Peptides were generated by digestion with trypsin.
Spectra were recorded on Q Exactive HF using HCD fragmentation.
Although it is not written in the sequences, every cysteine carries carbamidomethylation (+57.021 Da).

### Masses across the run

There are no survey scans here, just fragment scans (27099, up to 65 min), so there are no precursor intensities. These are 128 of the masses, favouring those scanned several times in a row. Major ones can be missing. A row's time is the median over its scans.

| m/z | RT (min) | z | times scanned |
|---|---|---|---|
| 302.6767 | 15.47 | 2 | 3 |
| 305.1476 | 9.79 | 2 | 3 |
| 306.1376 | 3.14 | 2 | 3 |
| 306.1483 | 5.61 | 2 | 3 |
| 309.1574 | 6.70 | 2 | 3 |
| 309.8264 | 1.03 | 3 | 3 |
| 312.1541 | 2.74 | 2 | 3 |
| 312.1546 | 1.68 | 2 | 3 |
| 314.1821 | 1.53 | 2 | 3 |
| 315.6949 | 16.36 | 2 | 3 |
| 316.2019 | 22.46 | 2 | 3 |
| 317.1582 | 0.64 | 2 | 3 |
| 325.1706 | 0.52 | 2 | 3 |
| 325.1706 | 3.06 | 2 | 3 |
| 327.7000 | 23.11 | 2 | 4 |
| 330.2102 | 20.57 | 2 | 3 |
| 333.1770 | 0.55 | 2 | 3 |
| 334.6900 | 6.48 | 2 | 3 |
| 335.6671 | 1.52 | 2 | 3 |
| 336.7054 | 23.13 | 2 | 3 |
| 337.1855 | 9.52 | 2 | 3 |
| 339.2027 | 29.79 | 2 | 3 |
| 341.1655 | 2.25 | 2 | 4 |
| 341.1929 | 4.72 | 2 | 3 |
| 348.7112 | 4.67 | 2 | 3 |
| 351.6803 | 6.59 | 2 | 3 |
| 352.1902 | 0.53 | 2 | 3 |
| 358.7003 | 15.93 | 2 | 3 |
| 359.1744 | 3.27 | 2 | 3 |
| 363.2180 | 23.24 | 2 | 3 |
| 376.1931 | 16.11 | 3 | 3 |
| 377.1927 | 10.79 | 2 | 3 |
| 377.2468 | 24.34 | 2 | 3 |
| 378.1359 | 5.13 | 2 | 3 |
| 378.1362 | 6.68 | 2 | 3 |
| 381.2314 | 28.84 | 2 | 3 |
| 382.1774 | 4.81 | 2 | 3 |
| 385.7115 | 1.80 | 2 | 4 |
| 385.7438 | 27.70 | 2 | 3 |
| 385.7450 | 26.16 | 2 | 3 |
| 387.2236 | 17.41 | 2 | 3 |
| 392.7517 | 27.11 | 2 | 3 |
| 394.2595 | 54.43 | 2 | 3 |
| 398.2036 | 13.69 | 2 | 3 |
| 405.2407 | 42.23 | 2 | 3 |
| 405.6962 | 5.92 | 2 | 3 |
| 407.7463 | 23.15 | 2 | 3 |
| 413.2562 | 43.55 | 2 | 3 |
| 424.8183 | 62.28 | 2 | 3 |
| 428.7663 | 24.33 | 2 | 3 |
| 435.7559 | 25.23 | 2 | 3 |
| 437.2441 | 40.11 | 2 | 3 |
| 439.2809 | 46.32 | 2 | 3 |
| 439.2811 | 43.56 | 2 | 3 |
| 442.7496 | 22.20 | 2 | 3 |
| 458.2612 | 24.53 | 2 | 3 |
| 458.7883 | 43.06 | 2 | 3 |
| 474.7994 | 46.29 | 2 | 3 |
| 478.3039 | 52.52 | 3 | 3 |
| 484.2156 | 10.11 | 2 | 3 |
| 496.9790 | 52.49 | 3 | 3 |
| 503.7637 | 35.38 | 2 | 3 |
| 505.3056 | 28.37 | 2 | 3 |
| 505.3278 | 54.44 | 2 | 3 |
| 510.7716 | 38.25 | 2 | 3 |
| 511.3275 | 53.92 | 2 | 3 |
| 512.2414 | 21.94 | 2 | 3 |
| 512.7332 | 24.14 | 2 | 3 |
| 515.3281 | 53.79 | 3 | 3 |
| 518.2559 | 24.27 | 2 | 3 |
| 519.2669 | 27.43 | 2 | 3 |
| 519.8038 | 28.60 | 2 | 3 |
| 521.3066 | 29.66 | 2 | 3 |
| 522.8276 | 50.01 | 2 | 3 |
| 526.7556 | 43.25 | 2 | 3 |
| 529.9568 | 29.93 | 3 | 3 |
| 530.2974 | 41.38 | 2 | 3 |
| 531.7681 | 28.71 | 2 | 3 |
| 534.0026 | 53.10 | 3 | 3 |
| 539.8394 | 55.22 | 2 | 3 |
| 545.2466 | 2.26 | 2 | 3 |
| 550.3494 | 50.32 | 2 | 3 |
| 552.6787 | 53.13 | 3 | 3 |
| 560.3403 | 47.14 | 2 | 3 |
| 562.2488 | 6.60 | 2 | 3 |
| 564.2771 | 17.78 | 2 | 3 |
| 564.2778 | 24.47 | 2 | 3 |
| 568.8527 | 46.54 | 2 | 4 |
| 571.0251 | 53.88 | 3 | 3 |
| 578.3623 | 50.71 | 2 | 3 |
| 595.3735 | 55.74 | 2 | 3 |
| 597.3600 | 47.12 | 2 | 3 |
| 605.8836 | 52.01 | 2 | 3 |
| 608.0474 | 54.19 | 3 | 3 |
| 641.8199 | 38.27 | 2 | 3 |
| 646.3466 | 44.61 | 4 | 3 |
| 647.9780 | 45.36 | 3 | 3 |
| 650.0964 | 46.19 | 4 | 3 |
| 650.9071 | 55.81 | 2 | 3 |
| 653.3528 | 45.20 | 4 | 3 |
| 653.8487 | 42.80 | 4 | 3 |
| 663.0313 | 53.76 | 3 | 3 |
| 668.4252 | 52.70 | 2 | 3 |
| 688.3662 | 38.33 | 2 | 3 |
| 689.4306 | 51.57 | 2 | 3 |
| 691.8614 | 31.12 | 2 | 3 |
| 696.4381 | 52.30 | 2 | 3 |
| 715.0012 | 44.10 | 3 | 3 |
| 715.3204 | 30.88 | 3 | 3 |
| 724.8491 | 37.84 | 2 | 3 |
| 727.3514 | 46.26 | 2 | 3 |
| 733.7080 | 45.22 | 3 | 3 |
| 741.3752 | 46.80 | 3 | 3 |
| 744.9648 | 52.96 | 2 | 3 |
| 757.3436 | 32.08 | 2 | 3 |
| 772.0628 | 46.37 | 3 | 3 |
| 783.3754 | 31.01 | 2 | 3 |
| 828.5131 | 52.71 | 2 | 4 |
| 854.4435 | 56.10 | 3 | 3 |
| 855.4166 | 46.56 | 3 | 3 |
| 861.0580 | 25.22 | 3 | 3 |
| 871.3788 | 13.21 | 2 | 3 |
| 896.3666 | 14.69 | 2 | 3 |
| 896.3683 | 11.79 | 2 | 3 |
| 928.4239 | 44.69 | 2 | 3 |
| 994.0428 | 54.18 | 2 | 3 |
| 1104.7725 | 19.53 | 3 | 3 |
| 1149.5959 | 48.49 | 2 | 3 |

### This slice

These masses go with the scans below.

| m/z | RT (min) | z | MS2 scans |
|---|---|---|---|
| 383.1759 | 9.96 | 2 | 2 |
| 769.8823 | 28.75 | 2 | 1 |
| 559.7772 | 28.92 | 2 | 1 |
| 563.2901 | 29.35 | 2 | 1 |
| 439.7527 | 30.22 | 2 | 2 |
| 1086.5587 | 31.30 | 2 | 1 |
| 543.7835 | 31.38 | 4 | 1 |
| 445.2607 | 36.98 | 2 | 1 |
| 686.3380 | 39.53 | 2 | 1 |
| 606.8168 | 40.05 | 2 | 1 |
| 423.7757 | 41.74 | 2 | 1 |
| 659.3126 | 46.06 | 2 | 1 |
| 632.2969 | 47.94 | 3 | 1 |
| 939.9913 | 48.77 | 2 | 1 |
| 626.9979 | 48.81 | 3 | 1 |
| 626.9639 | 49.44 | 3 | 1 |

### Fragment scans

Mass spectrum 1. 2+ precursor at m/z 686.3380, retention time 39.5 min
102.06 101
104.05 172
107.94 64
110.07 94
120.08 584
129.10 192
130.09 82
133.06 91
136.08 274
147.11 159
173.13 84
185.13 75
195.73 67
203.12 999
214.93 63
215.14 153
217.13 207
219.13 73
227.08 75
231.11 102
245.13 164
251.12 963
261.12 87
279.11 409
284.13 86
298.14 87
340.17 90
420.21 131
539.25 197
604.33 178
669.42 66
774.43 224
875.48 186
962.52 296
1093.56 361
Call: FMMSTGIALSGEK [98%]
Ions assigned: 147.11: y1 +K; 420.21: y4 +SGE; 604.33: y6 +AL; 774.43: y8 +GI; 875.48: y9 +T; 962.52: y10 +S; 1093.56: y11 +M; 279.11: b2 +FM; 129.10: y1-H2O; 130.09: y1-NH3; 251.12: a2; 185.13: int IA; 102.06: imm. E; 104.05: imm. M; 120.08: imm. F

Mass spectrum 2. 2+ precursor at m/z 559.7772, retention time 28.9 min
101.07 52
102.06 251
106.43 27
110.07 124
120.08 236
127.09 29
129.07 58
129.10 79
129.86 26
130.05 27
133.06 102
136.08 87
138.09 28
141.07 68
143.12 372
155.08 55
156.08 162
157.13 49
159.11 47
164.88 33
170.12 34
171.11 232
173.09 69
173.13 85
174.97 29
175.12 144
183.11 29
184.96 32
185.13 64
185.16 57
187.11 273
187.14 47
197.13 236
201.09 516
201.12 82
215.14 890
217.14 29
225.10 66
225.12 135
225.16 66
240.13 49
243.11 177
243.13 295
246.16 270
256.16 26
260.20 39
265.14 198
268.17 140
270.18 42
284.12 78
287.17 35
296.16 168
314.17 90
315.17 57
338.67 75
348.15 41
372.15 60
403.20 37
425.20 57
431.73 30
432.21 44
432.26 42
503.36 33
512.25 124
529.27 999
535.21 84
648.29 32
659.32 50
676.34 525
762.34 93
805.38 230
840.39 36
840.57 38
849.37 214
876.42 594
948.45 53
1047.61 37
Call: ELAEFPGEAR [99%]
Ions assigned: 175.12: y1 +R; 246.16: y2 +A; 432.21: y4 +GE; 529.27: y5 +P; 265.14: y5²⁺; 676.34: y6 +F; 338.67: y6²⁺; 805.38: y7 +E; 876.42: y8 +A; 243.13: b2 +EL; 314.17: b3 +A; 512.25: y5-NH3; 659.32: y6-NH3; 225.12: b2-H2O; 296.16: b3-H2O; 425.20: b4-H2O; 102.06: a1; 215.14: a2; 127.09: int PG-CO; 155.08: int PG; 157.13: int LA-CO; 173.09: int AE-CO; 185.13: int LA; 201.09: int AE; 284.12: int PGE; 120.08: imm. F

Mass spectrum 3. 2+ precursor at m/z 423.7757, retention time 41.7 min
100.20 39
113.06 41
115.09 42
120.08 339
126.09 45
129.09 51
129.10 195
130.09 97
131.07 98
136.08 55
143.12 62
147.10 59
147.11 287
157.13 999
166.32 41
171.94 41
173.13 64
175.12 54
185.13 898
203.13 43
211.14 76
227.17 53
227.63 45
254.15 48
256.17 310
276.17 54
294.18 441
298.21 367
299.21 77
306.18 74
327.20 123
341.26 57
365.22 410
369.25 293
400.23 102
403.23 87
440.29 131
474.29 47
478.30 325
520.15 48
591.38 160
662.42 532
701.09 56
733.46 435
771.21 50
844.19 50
Call: LAAILAFK [99%]
Ions assigned: 147.11: y1 +K; 294.18: y2 +F; 365.22: y3 +A; 478.30: y4 +L; 591.38: y5 +I; 662.42: y6 +A; 733.46: y7 +A; 185.13: b2 +LA; 256.17: b3 +A; 369.25: b4 +I; 129.10: y1-H2O; 130.09: y1-NH3; 276.17: y2-H2O; 157.13: a2; 341.26: a4; 227.17: int IL; 298.21: int AIL; 120.08: imm. F

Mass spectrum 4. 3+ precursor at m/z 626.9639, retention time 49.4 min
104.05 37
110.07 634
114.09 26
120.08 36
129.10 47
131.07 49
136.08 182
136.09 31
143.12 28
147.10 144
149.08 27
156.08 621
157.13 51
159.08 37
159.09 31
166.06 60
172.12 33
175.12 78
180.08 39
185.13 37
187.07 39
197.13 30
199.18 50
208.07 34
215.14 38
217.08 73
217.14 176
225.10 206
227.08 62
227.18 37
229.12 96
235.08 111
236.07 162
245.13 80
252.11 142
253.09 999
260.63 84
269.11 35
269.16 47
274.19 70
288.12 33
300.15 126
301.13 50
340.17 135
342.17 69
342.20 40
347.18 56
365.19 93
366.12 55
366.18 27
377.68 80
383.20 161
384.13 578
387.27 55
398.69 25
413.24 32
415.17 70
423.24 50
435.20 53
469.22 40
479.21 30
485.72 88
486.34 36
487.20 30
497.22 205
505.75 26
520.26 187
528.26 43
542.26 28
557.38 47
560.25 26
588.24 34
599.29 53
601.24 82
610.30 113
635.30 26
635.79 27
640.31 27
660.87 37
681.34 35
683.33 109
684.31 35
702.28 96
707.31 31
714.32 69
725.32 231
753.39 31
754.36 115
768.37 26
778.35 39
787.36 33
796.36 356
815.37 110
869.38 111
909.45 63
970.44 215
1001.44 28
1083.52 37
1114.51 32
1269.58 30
Call: DHMILDALTDAYHNIH [99%]
Ions assigned: 156.08: y1 +H; 269.16: y2 +I; 383.20: y3 +N; 520.26: y4 +H; 260.63: y4²⁺; 683.33: y5 +Y; 342.17: y5²⁺; 754.36: y6 +A; 377.68: y6²⁺; 435.20: y7²⁺ +D; 970.44: y8 +T; 485.72: y8²⁺; 1083.52: y9 +L; 542.26: y9²⁺; 1269.58: y11 +DA; 635.30: y11²⁺; 253.09: b2 +DH; 384.13: b3 +M; 497.22: b4 +I; 610.30: b5 +L; 725.32: b6 +D; 796.36: b7 +A; 398.69: b7²⁺; 909.45: b8 +L; 505.75: b9²⁺ +T; 365.19: y3-H2O; 366.18: y3-NH3; 235.08: b2-H2O; 366.12: b3-H2O; 479.21: b4-H2O; 707.31: b6-H2O; 778.35: b7-H2O; 225.10: a2; 469.22: a4; 768.37: a7; 157.13: int AL-CO; 159.08: int DA-CO; 185.13: int AL; 187.07: int DA; 197.13: int LT-H2O; 199.18: int IL-CO; 215.14: int LT; 217.08: int TD; 217.14: int MI-CO; 227.18: int IL; 229.12: int LD; 245.13: int MI; 252.11: int HN; 269.11: int HM; 288.12: int TDA; 300.15: int LDA; 301.13: int YH; 342.20: int ILD; 413.24: int ILDA; 415.17: int YHN; 528.26: int YHNI; 104.05: imm. M; 110.07: imm. H; 136.08: imm. Y

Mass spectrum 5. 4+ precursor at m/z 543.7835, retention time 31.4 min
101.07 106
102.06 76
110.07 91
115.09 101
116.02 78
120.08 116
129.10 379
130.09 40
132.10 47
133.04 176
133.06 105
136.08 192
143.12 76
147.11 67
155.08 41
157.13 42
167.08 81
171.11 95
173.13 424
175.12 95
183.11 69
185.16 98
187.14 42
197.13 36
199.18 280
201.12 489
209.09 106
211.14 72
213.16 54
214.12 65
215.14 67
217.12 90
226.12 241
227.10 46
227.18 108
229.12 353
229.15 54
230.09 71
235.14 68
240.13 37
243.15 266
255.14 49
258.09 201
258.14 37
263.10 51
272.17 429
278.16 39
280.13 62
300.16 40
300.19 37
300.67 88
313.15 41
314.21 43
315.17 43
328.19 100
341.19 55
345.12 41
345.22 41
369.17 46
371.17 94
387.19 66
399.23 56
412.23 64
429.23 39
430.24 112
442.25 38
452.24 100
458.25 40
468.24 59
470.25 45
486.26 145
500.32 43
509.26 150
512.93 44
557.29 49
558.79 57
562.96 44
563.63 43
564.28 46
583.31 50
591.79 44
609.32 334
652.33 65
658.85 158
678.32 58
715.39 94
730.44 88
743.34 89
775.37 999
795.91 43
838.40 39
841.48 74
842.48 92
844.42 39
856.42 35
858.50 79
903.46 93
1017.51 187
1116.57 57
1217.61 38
Call: VEVASPCLVTVNKPNYEPR [99%]
Ions assigned: 175.12: y1 +R; 272.17: y2 +P; 564.28: y4 +YE; 678.32: y5 +N; 775.37: y6 +P; 903.46: y7 +K; 452.24: y7²⁺; 1017.51: y8 +N; 509.26: y8²⁺; 1116.57: y9 +V; 558.79: y9²⁺; 609.32: y10²⁺ +T; 658.85: y11²⁺ +V; 715.39: y12²⁺ +L; 562.96: y14³⁺ +PC; 229.12: b2 +VE; 328.19: b3 +V; 399.23: b4 +A; 486.26: b5 +S; 583.31: b6 +P; 743.34: b7 +C; 856.42: b8 +L; 255.14: y2-NH3; 468.24: b5-H2O; 201.12: a2; 143.12: int VA-CO; 171.11: int VA; 185.16: int LV-CO; 209.09: int EP-H2O; 213.16: int LV; 214.12: int VN; 227.10: int EP; 230.09: int PC-CO; 240.13: int VAS-H2O; 243.15: int NK; 258.09: int PC; 258.14: int VAS; 300.16: int EVA; 314.21: int LVT; 315.17: int TVN; 345.12: int SPC; 371.17: int PCL; 387.19: int EVAS; 102.06: imm. E; 133.04: imm. C(cam); 136.08: imm. Y

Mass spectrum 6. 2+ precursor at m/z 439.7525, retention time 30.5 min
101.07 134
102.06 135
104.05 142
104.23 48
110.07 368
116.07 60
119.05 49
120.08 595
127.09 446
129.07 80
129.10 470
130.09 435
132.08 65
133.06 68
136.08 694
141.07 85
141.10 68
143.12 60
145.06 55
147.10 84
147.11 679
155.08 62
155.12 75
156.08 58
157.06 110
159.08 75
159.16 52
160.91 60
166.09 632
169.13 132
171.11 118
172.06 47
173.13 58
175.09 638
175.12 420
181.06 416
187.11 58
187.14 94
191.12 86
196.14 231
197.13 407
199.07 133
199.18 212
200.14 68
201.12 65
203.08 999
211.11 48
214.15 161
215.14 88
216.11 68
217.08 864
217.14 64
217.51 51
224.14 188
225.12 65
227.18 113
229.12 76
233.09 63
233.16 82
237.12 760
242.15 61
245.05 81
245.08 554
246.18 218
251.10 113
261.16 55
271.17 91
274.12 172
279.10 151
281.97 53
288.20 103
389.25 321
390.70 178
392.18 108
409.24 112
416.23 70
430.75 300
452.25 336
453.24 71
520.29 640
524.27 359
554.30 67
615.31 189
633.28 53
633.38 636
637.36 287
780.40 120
Call: QLIDYVK [98%]
Ions assigned: 147.11: y1 +K; 246.18: y2 +V; 409.24: y3 +Y; 524.27: y4 +D; 637.36: y5 +I; 242.15: b2 +QL; 129.10: y1-H2O; 130.09: y1-NH3; 224.14: b2-H2O; 225.12: b2-NH3; 452.25: b4-H2O; 615.31: b5-H2O; 101.07: a1; 214.15: a2; 430.75: prec-H2O²⁺; 392.18: int IDY; 136.08: imm. Y

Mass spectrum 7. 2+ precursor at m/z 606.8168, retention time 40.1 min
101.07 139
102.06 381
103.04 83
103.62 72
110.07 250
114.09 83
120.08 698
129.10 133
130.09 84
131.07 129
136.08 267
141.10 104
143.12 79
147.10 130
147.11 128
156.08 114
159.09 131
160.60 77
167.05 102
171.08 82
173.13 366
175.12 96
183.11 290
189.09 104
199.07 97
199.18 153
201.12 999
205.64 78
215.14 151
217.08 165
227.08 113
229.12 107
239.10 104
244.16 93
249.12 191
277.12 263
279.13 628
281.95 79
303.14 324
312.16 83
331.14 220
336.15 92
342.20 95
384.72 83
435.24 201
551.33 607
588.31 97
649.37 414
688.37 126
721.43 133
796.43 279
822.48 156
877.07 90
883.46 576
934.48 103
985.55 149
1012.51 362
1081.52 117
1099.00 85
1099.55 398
Call: LSESFTLRPY [99%]
Ions assigned: 279.13: y2 +PY; 435.24: y3 +R; 649.37: y5 +TL; 796.43: y6 +F; 883.46: y7 +S; 1012.51: y8 +E; 1099.55: y9 +S; 201.12: b2 +LS; 1081.52: y9-H2O; 183.11: b2-H2O; 312.16: b3-H2O; 173.13: a2; 189.09: int SE-CO; 199.07: int SE-H2O; 215.14: int TL; 217.08: int SE; 249.12: int FT; 336.15: int SFT; 102.06: imm. E; 120.08: imm. F; 136.08: imm. Y

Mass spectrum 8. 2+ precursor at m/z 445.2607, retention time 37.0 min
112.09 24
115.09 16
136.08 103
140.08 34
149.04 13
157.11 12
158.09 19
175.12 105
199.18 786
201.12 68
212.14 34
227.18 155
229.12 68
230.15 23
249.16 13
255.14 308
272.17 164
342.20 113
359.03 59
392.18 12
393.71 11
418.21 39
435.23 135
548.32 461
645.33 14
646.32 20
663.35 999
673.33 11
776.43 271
Call: LLDLYPR [99%]
Ions assigned: 175.12: y1 +R; 272.17: y2 +P; 435.23: y3 +Y; 548.32: y4 +L; 663.35: y5 +D; 776.43: y6 +L; 227.18: b2 +LL; 342.20: b3 +D; 157.11: y1-H2O; 158.09: y1-NH3; 255.14: y2-NH3; 418.21: y3-NH3; 645.33: y5-H2O; 646.32: y5-NH3; 199.18: a2; 201.12: int LD-CO; 229.12: int LD; 392.18: int DLY; 112.09: imm. R-NH3; 136.08: imm. Y

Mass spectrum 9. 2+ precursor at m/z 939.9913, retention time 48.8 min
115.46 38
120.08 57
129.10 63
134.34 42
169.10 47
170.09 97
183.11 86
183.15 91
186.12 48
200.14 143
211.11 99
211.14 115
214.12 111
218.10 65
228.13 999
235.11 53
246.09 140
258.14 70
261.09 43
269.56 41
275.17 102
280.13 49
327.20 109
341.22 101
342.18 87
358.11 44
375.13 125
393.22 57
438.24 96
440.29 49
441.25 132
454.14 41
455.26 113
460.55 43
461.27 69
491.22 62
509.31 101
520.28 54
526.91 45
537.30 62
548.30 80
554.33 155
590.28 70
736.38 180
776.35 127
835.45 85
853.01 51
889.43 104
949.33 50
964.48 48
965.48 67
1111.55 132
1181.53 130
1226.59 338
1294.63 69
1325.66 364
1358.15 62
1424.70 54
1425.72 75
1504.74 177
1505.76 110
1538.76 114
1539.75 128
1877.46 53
Call: LNLNVVDFEVSTSSVQK [99%]
Ions assigned: 275.17: y2 +QK; 461.27: y4 +SV; 548.30: y5 +S; 736.38: y7 +ST; 835.45: y8 +V; 964.48: y9 +E; 1111.55: y10 +F; 1226.59: y11 +D; 1325.66: y12 +V; 1424.70: y13 +V; 1538.76: y14 +N; 228.13: b2 +LN; 341.22: b3 +L; 455.26: b4 +N; 554.33: b5 +V; 1505.76: b14; 129.10: y1-H2O; 258.14: y2-NH3; 211.11: b2-NH3; 438.24: b4-NH3; 537.30: b5-NH3; 200.14: a2; 186.12: int NV-CO; 214.12: int NV; 327.20: int LNV; 342.18: int NLN; 441.25: int NLNV; 120.08: imm. F; 1539.75: y14+i

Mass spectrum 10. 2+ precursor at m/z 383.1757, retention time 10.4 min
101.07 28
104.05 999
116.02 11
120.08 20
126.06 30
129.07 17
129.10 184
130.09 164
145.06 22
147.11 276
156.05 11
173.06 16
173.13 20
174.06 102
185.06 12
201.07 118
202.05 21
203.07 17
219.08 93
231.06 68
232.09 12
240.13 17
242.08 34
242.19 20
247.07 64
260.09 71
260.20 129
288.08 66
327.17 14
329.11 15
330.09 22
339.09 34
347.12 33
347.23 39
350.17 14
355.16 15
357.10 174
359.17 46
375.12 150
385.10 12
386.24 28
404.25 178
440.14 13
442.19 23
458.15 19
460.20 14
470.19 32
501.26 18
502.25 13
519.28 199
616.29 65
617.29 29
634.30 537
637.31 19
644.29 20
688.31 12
Call: MDDGSIK [99%]
Ions assigned: 147.11: y1 +K; 260.20: y2 +I; 347.23: y3 +S; 404.25: y4 +G; 519.28: y5 +D; 634.30: y6 +D; 247.07: b2 +MD; 129.10: y1-H2O; 130.09: y1-NH3; 242.19: y2-H2O; 386.24: y4-H2O; 501.26: y5-H2O; 502.25: y5-NH3; 616.29: y6-H2O; 219.08: a2; 145.06: int GS; 173.06: int DG; 203.07: int DD-CO; 231.06: int DD; 242.08: int DGS-H2O; 260.09: int DGS; 288.08: int DDG; 375.12: int DDGS; 104.05: imm. M

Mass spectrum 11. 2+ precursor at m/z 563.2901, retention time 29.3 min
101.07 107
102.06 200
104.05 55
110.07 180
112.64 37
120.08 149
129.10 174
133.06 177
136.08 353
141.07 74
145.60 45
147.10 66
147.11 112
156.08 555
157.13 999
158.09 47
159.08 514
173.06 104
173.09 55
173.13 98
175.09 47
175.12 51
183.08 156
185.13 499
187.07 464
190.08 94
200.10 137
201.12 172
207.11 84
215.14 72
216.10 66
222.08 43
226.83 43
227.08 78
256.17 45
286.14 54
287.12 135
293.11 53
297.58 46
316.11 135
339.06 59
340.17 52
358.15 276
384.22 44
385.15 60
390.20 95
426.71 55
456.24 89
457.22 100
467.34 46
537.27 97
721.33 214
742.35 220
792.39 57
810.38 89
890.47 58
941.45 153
Call: AIAQGDLVAMH [99%]
Ions assigned: 156.08: y1 +H; 287.12: y2 +M; 358.15: y3 +A; 457.22: y4 +V; 742.35: y7 +GDL; 941.45: y9 +AQ; 185.13: b2 +AI; 426.71: y8-H2O²⁺; 157.13: a2; 286.14: int GDL; 101.07: imm. Q; 104.05: imm. M; 110.07: imm. H

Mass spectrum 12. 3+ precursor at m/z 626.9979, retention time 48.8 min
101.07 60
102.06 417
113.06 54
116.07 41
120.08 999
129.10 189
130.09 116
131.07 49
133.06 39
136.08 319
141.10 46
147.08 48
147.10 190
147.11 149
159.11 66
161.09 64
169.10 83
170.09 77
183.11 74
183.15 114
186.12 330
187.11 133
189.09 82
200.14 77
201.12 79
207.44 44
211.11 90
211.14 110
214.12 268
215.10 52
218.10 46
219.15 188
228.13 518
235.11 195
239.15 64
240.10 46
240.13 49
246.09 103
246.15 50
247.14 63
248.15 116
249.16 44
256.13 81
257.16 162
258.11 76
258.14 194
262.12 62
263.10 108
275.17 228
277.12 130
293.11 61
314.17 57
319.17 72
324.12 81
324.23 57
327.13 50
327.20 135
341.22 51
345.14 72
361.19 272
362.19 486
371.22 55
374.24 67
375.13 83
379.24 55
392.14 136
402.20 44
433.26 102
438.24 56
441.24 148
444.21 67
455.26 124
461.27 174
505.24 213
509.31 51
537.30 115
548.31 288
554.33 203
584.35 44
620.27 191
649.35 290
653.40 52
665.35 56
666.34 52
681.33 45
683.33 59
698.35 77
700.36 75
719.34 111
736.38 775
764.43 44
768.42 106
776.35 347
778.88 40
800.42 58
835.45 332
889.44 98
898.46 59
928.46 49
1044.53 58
Same neutral mass as scan 9, in a different charge state and at about the same time. The peaks in common include that scan's b3, b4, b5, y2, y4, y5, y7 and y8.
Call: LNLNVVDFEVSTSSVQK [99%]
Ions assigned: 147.11: y1 +K; 275.17: y2 +Q; 374.24: y3 +V; 461.27: y4 +S; 548.31: y5 +S; 649.35: y6 +T; 736.38: y7 +S; 835.45: y8 +V; 228.13: b2 +LN; 341.22: b3 +L; 455.26: b4 +N; 554.33: b5 +V; 653.40: b6 +V; 768.42: b7 +D; 1044.53: b9 +FE; 129.10: y1-H2O; 130.09: y1-NH3; 257.16: y2-H2O; 258.14: y2-NH3; 211.11: b2-NH3; 438.24: b4-NH3; 537.30: b5-NH3; 898.46: b8-NH3; 200.14: a2; 314.17: int VVD; 327.20: int LNV; 392.14: int DFE; 402.20: int SSVQ; 441.24: int NLNV; 101.07: imm. Q; 102.06: imm. E; 120.08: imm. F

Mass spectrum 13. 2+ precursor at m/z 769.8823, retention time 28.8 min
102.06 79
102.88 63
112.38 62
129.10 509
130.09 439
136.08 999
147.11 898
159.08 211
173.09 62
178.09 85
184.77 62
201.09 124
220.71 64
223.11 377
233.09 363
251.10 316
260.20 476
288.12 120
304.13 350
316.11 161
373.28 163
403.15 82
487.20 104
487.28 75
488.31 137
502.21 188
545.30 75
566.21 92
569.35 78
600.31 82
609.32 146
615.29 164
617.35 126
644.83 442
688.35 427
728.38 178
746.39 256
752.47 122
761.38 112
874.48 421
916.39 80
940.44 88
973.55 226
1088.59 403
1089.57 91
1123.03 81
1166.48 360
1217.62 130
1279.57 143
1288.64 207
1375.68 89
Call: YSAEDVKEEDILK [99%]
Ions assigned: 147.11: y1 +K; 260.20: y2 +L; 373.28: y3 +I; 488.31: y4 +D; 617.35: y5 +E; 746.39: y6 +E; 874.48: y7 +K; 973.55: y8 +V; 487.28: y8²⁺; 1088.59: y9 +D; 1217.62: y10 +E; 609.32: y10²⁺; 1288.64: y11 +A; 644.83: y11²⁺; 1375.68: y12 +S; 688.35: y12²⁺; 251.10: b2 +YS; 566.21: b5 +AED; 1166.48: b10; 1279.57: b11 +I; 129.10: y1-H2O; 130.09: y1-NH3; 728.38: y6-H2O; 600.31: y10-H2O²⁺; 233.09: b2-H2O; 304.13: b3-H2O; 223.11: a2; 761.38: prec-NH3²⁺; 159.08: int SA; 173.09: int AE-CO; 201.09: int AE; 288.12: int SAE; 316.11: int AED; 403.15: int SAED; 487.20: int EEDI; 502.21: int KEED; 102.06: imm. E; 136.08: imm. Y

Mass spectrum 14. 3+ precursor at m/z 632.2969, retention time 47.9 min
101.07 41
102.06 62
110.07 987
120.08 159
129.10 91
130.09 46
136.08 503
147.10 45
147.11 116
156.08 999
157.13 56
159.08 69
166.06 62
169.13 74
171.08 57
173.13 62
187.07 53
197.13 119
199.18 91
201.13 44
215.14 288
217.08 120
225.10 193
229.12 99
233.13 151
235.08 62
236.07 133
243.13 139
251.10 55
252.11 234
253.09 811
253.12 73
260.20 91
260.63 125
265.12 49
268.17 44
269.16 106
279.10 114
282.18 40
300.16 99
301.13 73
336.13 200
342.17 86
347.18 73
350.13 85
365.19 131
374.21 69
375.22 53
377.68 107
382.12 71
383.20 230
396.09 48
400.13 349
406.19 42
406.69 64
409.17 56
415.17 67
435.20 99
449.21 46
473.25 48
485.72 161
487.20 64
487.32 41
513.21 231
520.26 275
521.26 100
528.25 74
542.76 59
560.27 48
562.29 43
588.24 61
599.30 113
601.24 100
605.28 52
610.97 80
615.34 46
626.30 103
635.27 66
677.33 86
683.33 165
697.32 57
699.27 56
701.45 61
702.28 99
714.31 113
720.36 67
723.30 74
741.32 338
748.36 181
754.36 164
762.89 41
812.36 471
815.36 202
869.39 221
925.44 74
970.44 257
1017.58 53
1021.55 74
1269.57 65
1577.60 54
Relative to scan 4, the neutral mass is about 16.00 Da heavier. Recurring here: that scan's y5, y5²⁺, y6, y6²⁺, y7²⁺, y8, y8²⁺ and y11. Shifted by that mass: that scan's b3 to 400.13, b4 to 513.21, b5 to 626.30, b6 to 741.32, b7 to 812.36.
Call: DHM[Oxidation]ILDALTDAYHNIH [99%]
Ions assigned: 156.08: y1 +H; 269.16: y2 +I; 383.20: y3 +N; 520.26: y4 +H; 260.63: y4²⁺; 683.33: y5 +Y; 342.17: y5²⁺; 754.36: y6 +A; 377.68: y6²⁺; 869.39: y7 +D; 435.20: y7²⁺; 970.44: y8 +T; 485.72: y8²⁺; 1269.57: y11 +DAL; 253.09: b2 +DH; 400.13: b3 +M[Oxidation]; 513.21: b4 +I; 626.30: b5 +L; 741.32: b6 +D; 812.36: b7 +A; 406.69: b7²⁺; 925.44: b8 +L; 365.19: y3-H2O; 235.08: b2-H2O; 336.13: b3-CH4SO; 382.12: b3-H2O; 449.21: b4-CH4SO; 677.33: b6-CH4SO; 723.30: b6-H2O; 748.36: b7-CH4SO; 225.10: a2; 610.97: prec-CH4SO³⁺; 159.08: int DA-CO; 187.07: int DA; 197.13: int LT-H2O; 201.13: int LD-CO; 215.14: int LT; 217.08: int TD; 229.12: int LD; 252.11: int HN; 300.16: int LDA; 301.13: int YH; 350.13: int DAY; 374.21: int M[Oxidation]IL; 415.17: int YHN; 528.25: int YHNI; 110.07: imm. H; 136.08: imm. Y

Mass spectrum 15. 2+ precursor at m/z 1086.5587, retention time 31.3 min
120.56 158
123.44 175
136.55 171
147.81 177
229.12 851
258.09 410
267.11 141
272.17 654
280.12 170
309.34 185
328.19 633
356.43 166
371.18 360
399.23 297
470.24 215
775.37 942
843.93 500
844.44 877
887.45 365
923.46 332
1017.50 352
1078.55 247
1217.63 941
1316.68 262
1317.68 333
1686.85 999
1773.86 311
Same neutral mass as scan 5, in a different charge state and at about the same time. Shared peaks include that scan's b2, b3, b4, y2, y6 and y8.
Call: VEVASPCLVTVNKPNYEPR [99%]
Ions assigned: 272.17: y2 +PR; 775.37: y6; 1017.50: y8 +NK; 1217.63: y10 +TV; 1316.68: y11 +V; 1686.85: y14 +PCL; 843.93: y14²⁺; 887.45: y15²⁺ +S; 229.12: b2 +VE; 328.19: b3 +V; 399.23: b4 +A; 258.09: int PC; 371.18: int PCL; 470.24: int PCLV; 844.44: y14²⁺+i

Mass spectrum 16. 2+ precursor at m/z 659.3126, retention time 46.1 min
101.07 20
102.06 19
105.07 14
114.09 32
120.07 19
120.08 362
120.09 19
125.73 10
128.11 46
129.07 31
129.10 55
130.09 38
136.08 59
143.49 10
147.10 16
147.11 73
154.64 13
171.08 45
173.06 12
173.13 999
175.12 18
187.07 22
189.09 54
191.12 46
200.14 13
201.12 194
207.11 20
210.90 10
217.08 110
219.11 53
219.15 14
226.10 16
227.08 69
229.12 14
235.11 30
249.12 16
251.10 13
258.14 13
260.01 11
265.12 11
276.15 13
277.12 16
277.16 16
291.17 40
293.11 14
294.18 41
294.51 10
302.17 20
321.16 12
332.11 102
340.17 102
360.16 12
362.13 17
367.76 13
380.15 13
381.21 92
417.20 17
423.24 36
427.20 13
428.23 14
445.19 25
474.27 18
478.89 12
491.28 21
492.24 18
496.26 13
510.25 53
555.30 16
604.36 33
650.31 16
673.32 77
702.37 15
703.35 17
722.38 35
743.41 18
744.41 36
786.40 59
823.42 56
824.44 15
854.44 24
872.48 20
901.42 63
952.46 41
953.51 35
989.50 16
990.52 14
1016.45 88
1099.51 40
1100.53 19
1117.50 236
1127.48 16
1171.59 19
Call: SITDDLYESFK [99%]
Ions assigned: 147.11: y1 +K; 294.18: y2 +F; 381.21: y3 +S; 510.25: y4 +E; 673.32: y5 +Y; 786.40: y6 +L; 901.42: y7 +D; 1016.45: y8 +D; 1117.50: y9 +T; 201.12: b2 +SI; 302.17: b3 +T; 417.20: b4 +D; 129.10: y1-H2O; 130.09: y1-NH3; 277.16: y2-NH3; 492.24: y4-H2O; 173.13: a2; 650.31: prec-H2O²⁺; 189.09: int TD-CO; 207.11: int SF-CO; 217.08: int TD; 229.12: int DL; 235.11: int SF; 265.12: int YE-CO; 293.11: int YE; 332.11: int TDD; 445.19: int ITDD; 102.06: imm. E; 120.08: imm. F; 136.08: imm. Y

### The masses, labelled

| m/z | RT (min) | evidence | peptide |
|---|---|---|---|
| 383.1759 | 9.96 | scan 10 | MDDGSIK |
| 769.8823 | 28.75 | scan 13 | YSAEDVKEEDILK |
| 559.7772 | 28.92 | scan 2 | ELAEFPGEAR |
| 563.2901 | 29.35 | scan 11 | AIAQGDLVAMH |
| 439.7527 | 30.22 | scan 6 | QLIDYVK |
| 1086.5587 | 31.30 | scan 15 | VEVASPCLVTVNKPNYEPR |
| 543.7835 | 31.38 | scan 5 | VEVASPCLVTVNKPNYEPR |
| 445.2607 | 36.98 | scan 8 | LLDLYPR |
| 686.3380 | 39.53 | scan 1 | FMMSTGIALSGEK |
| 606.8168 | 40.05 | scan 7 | LSESFTLRPY |
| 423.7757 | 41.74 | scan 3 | LAAILAFK |
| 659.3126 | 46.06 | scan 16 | SITDDLYESFK |
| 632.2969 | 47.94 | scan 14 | DHM[Oxidation]ILDALTDAYHNIH |
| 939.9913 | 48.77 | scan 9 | LNLNVVDFEVSTSSVQK |
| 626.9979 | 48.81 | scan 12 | LNLNVVDFEVSTSSVQK |
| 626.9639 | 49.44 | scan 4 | DHMILDALTDAYHNIH |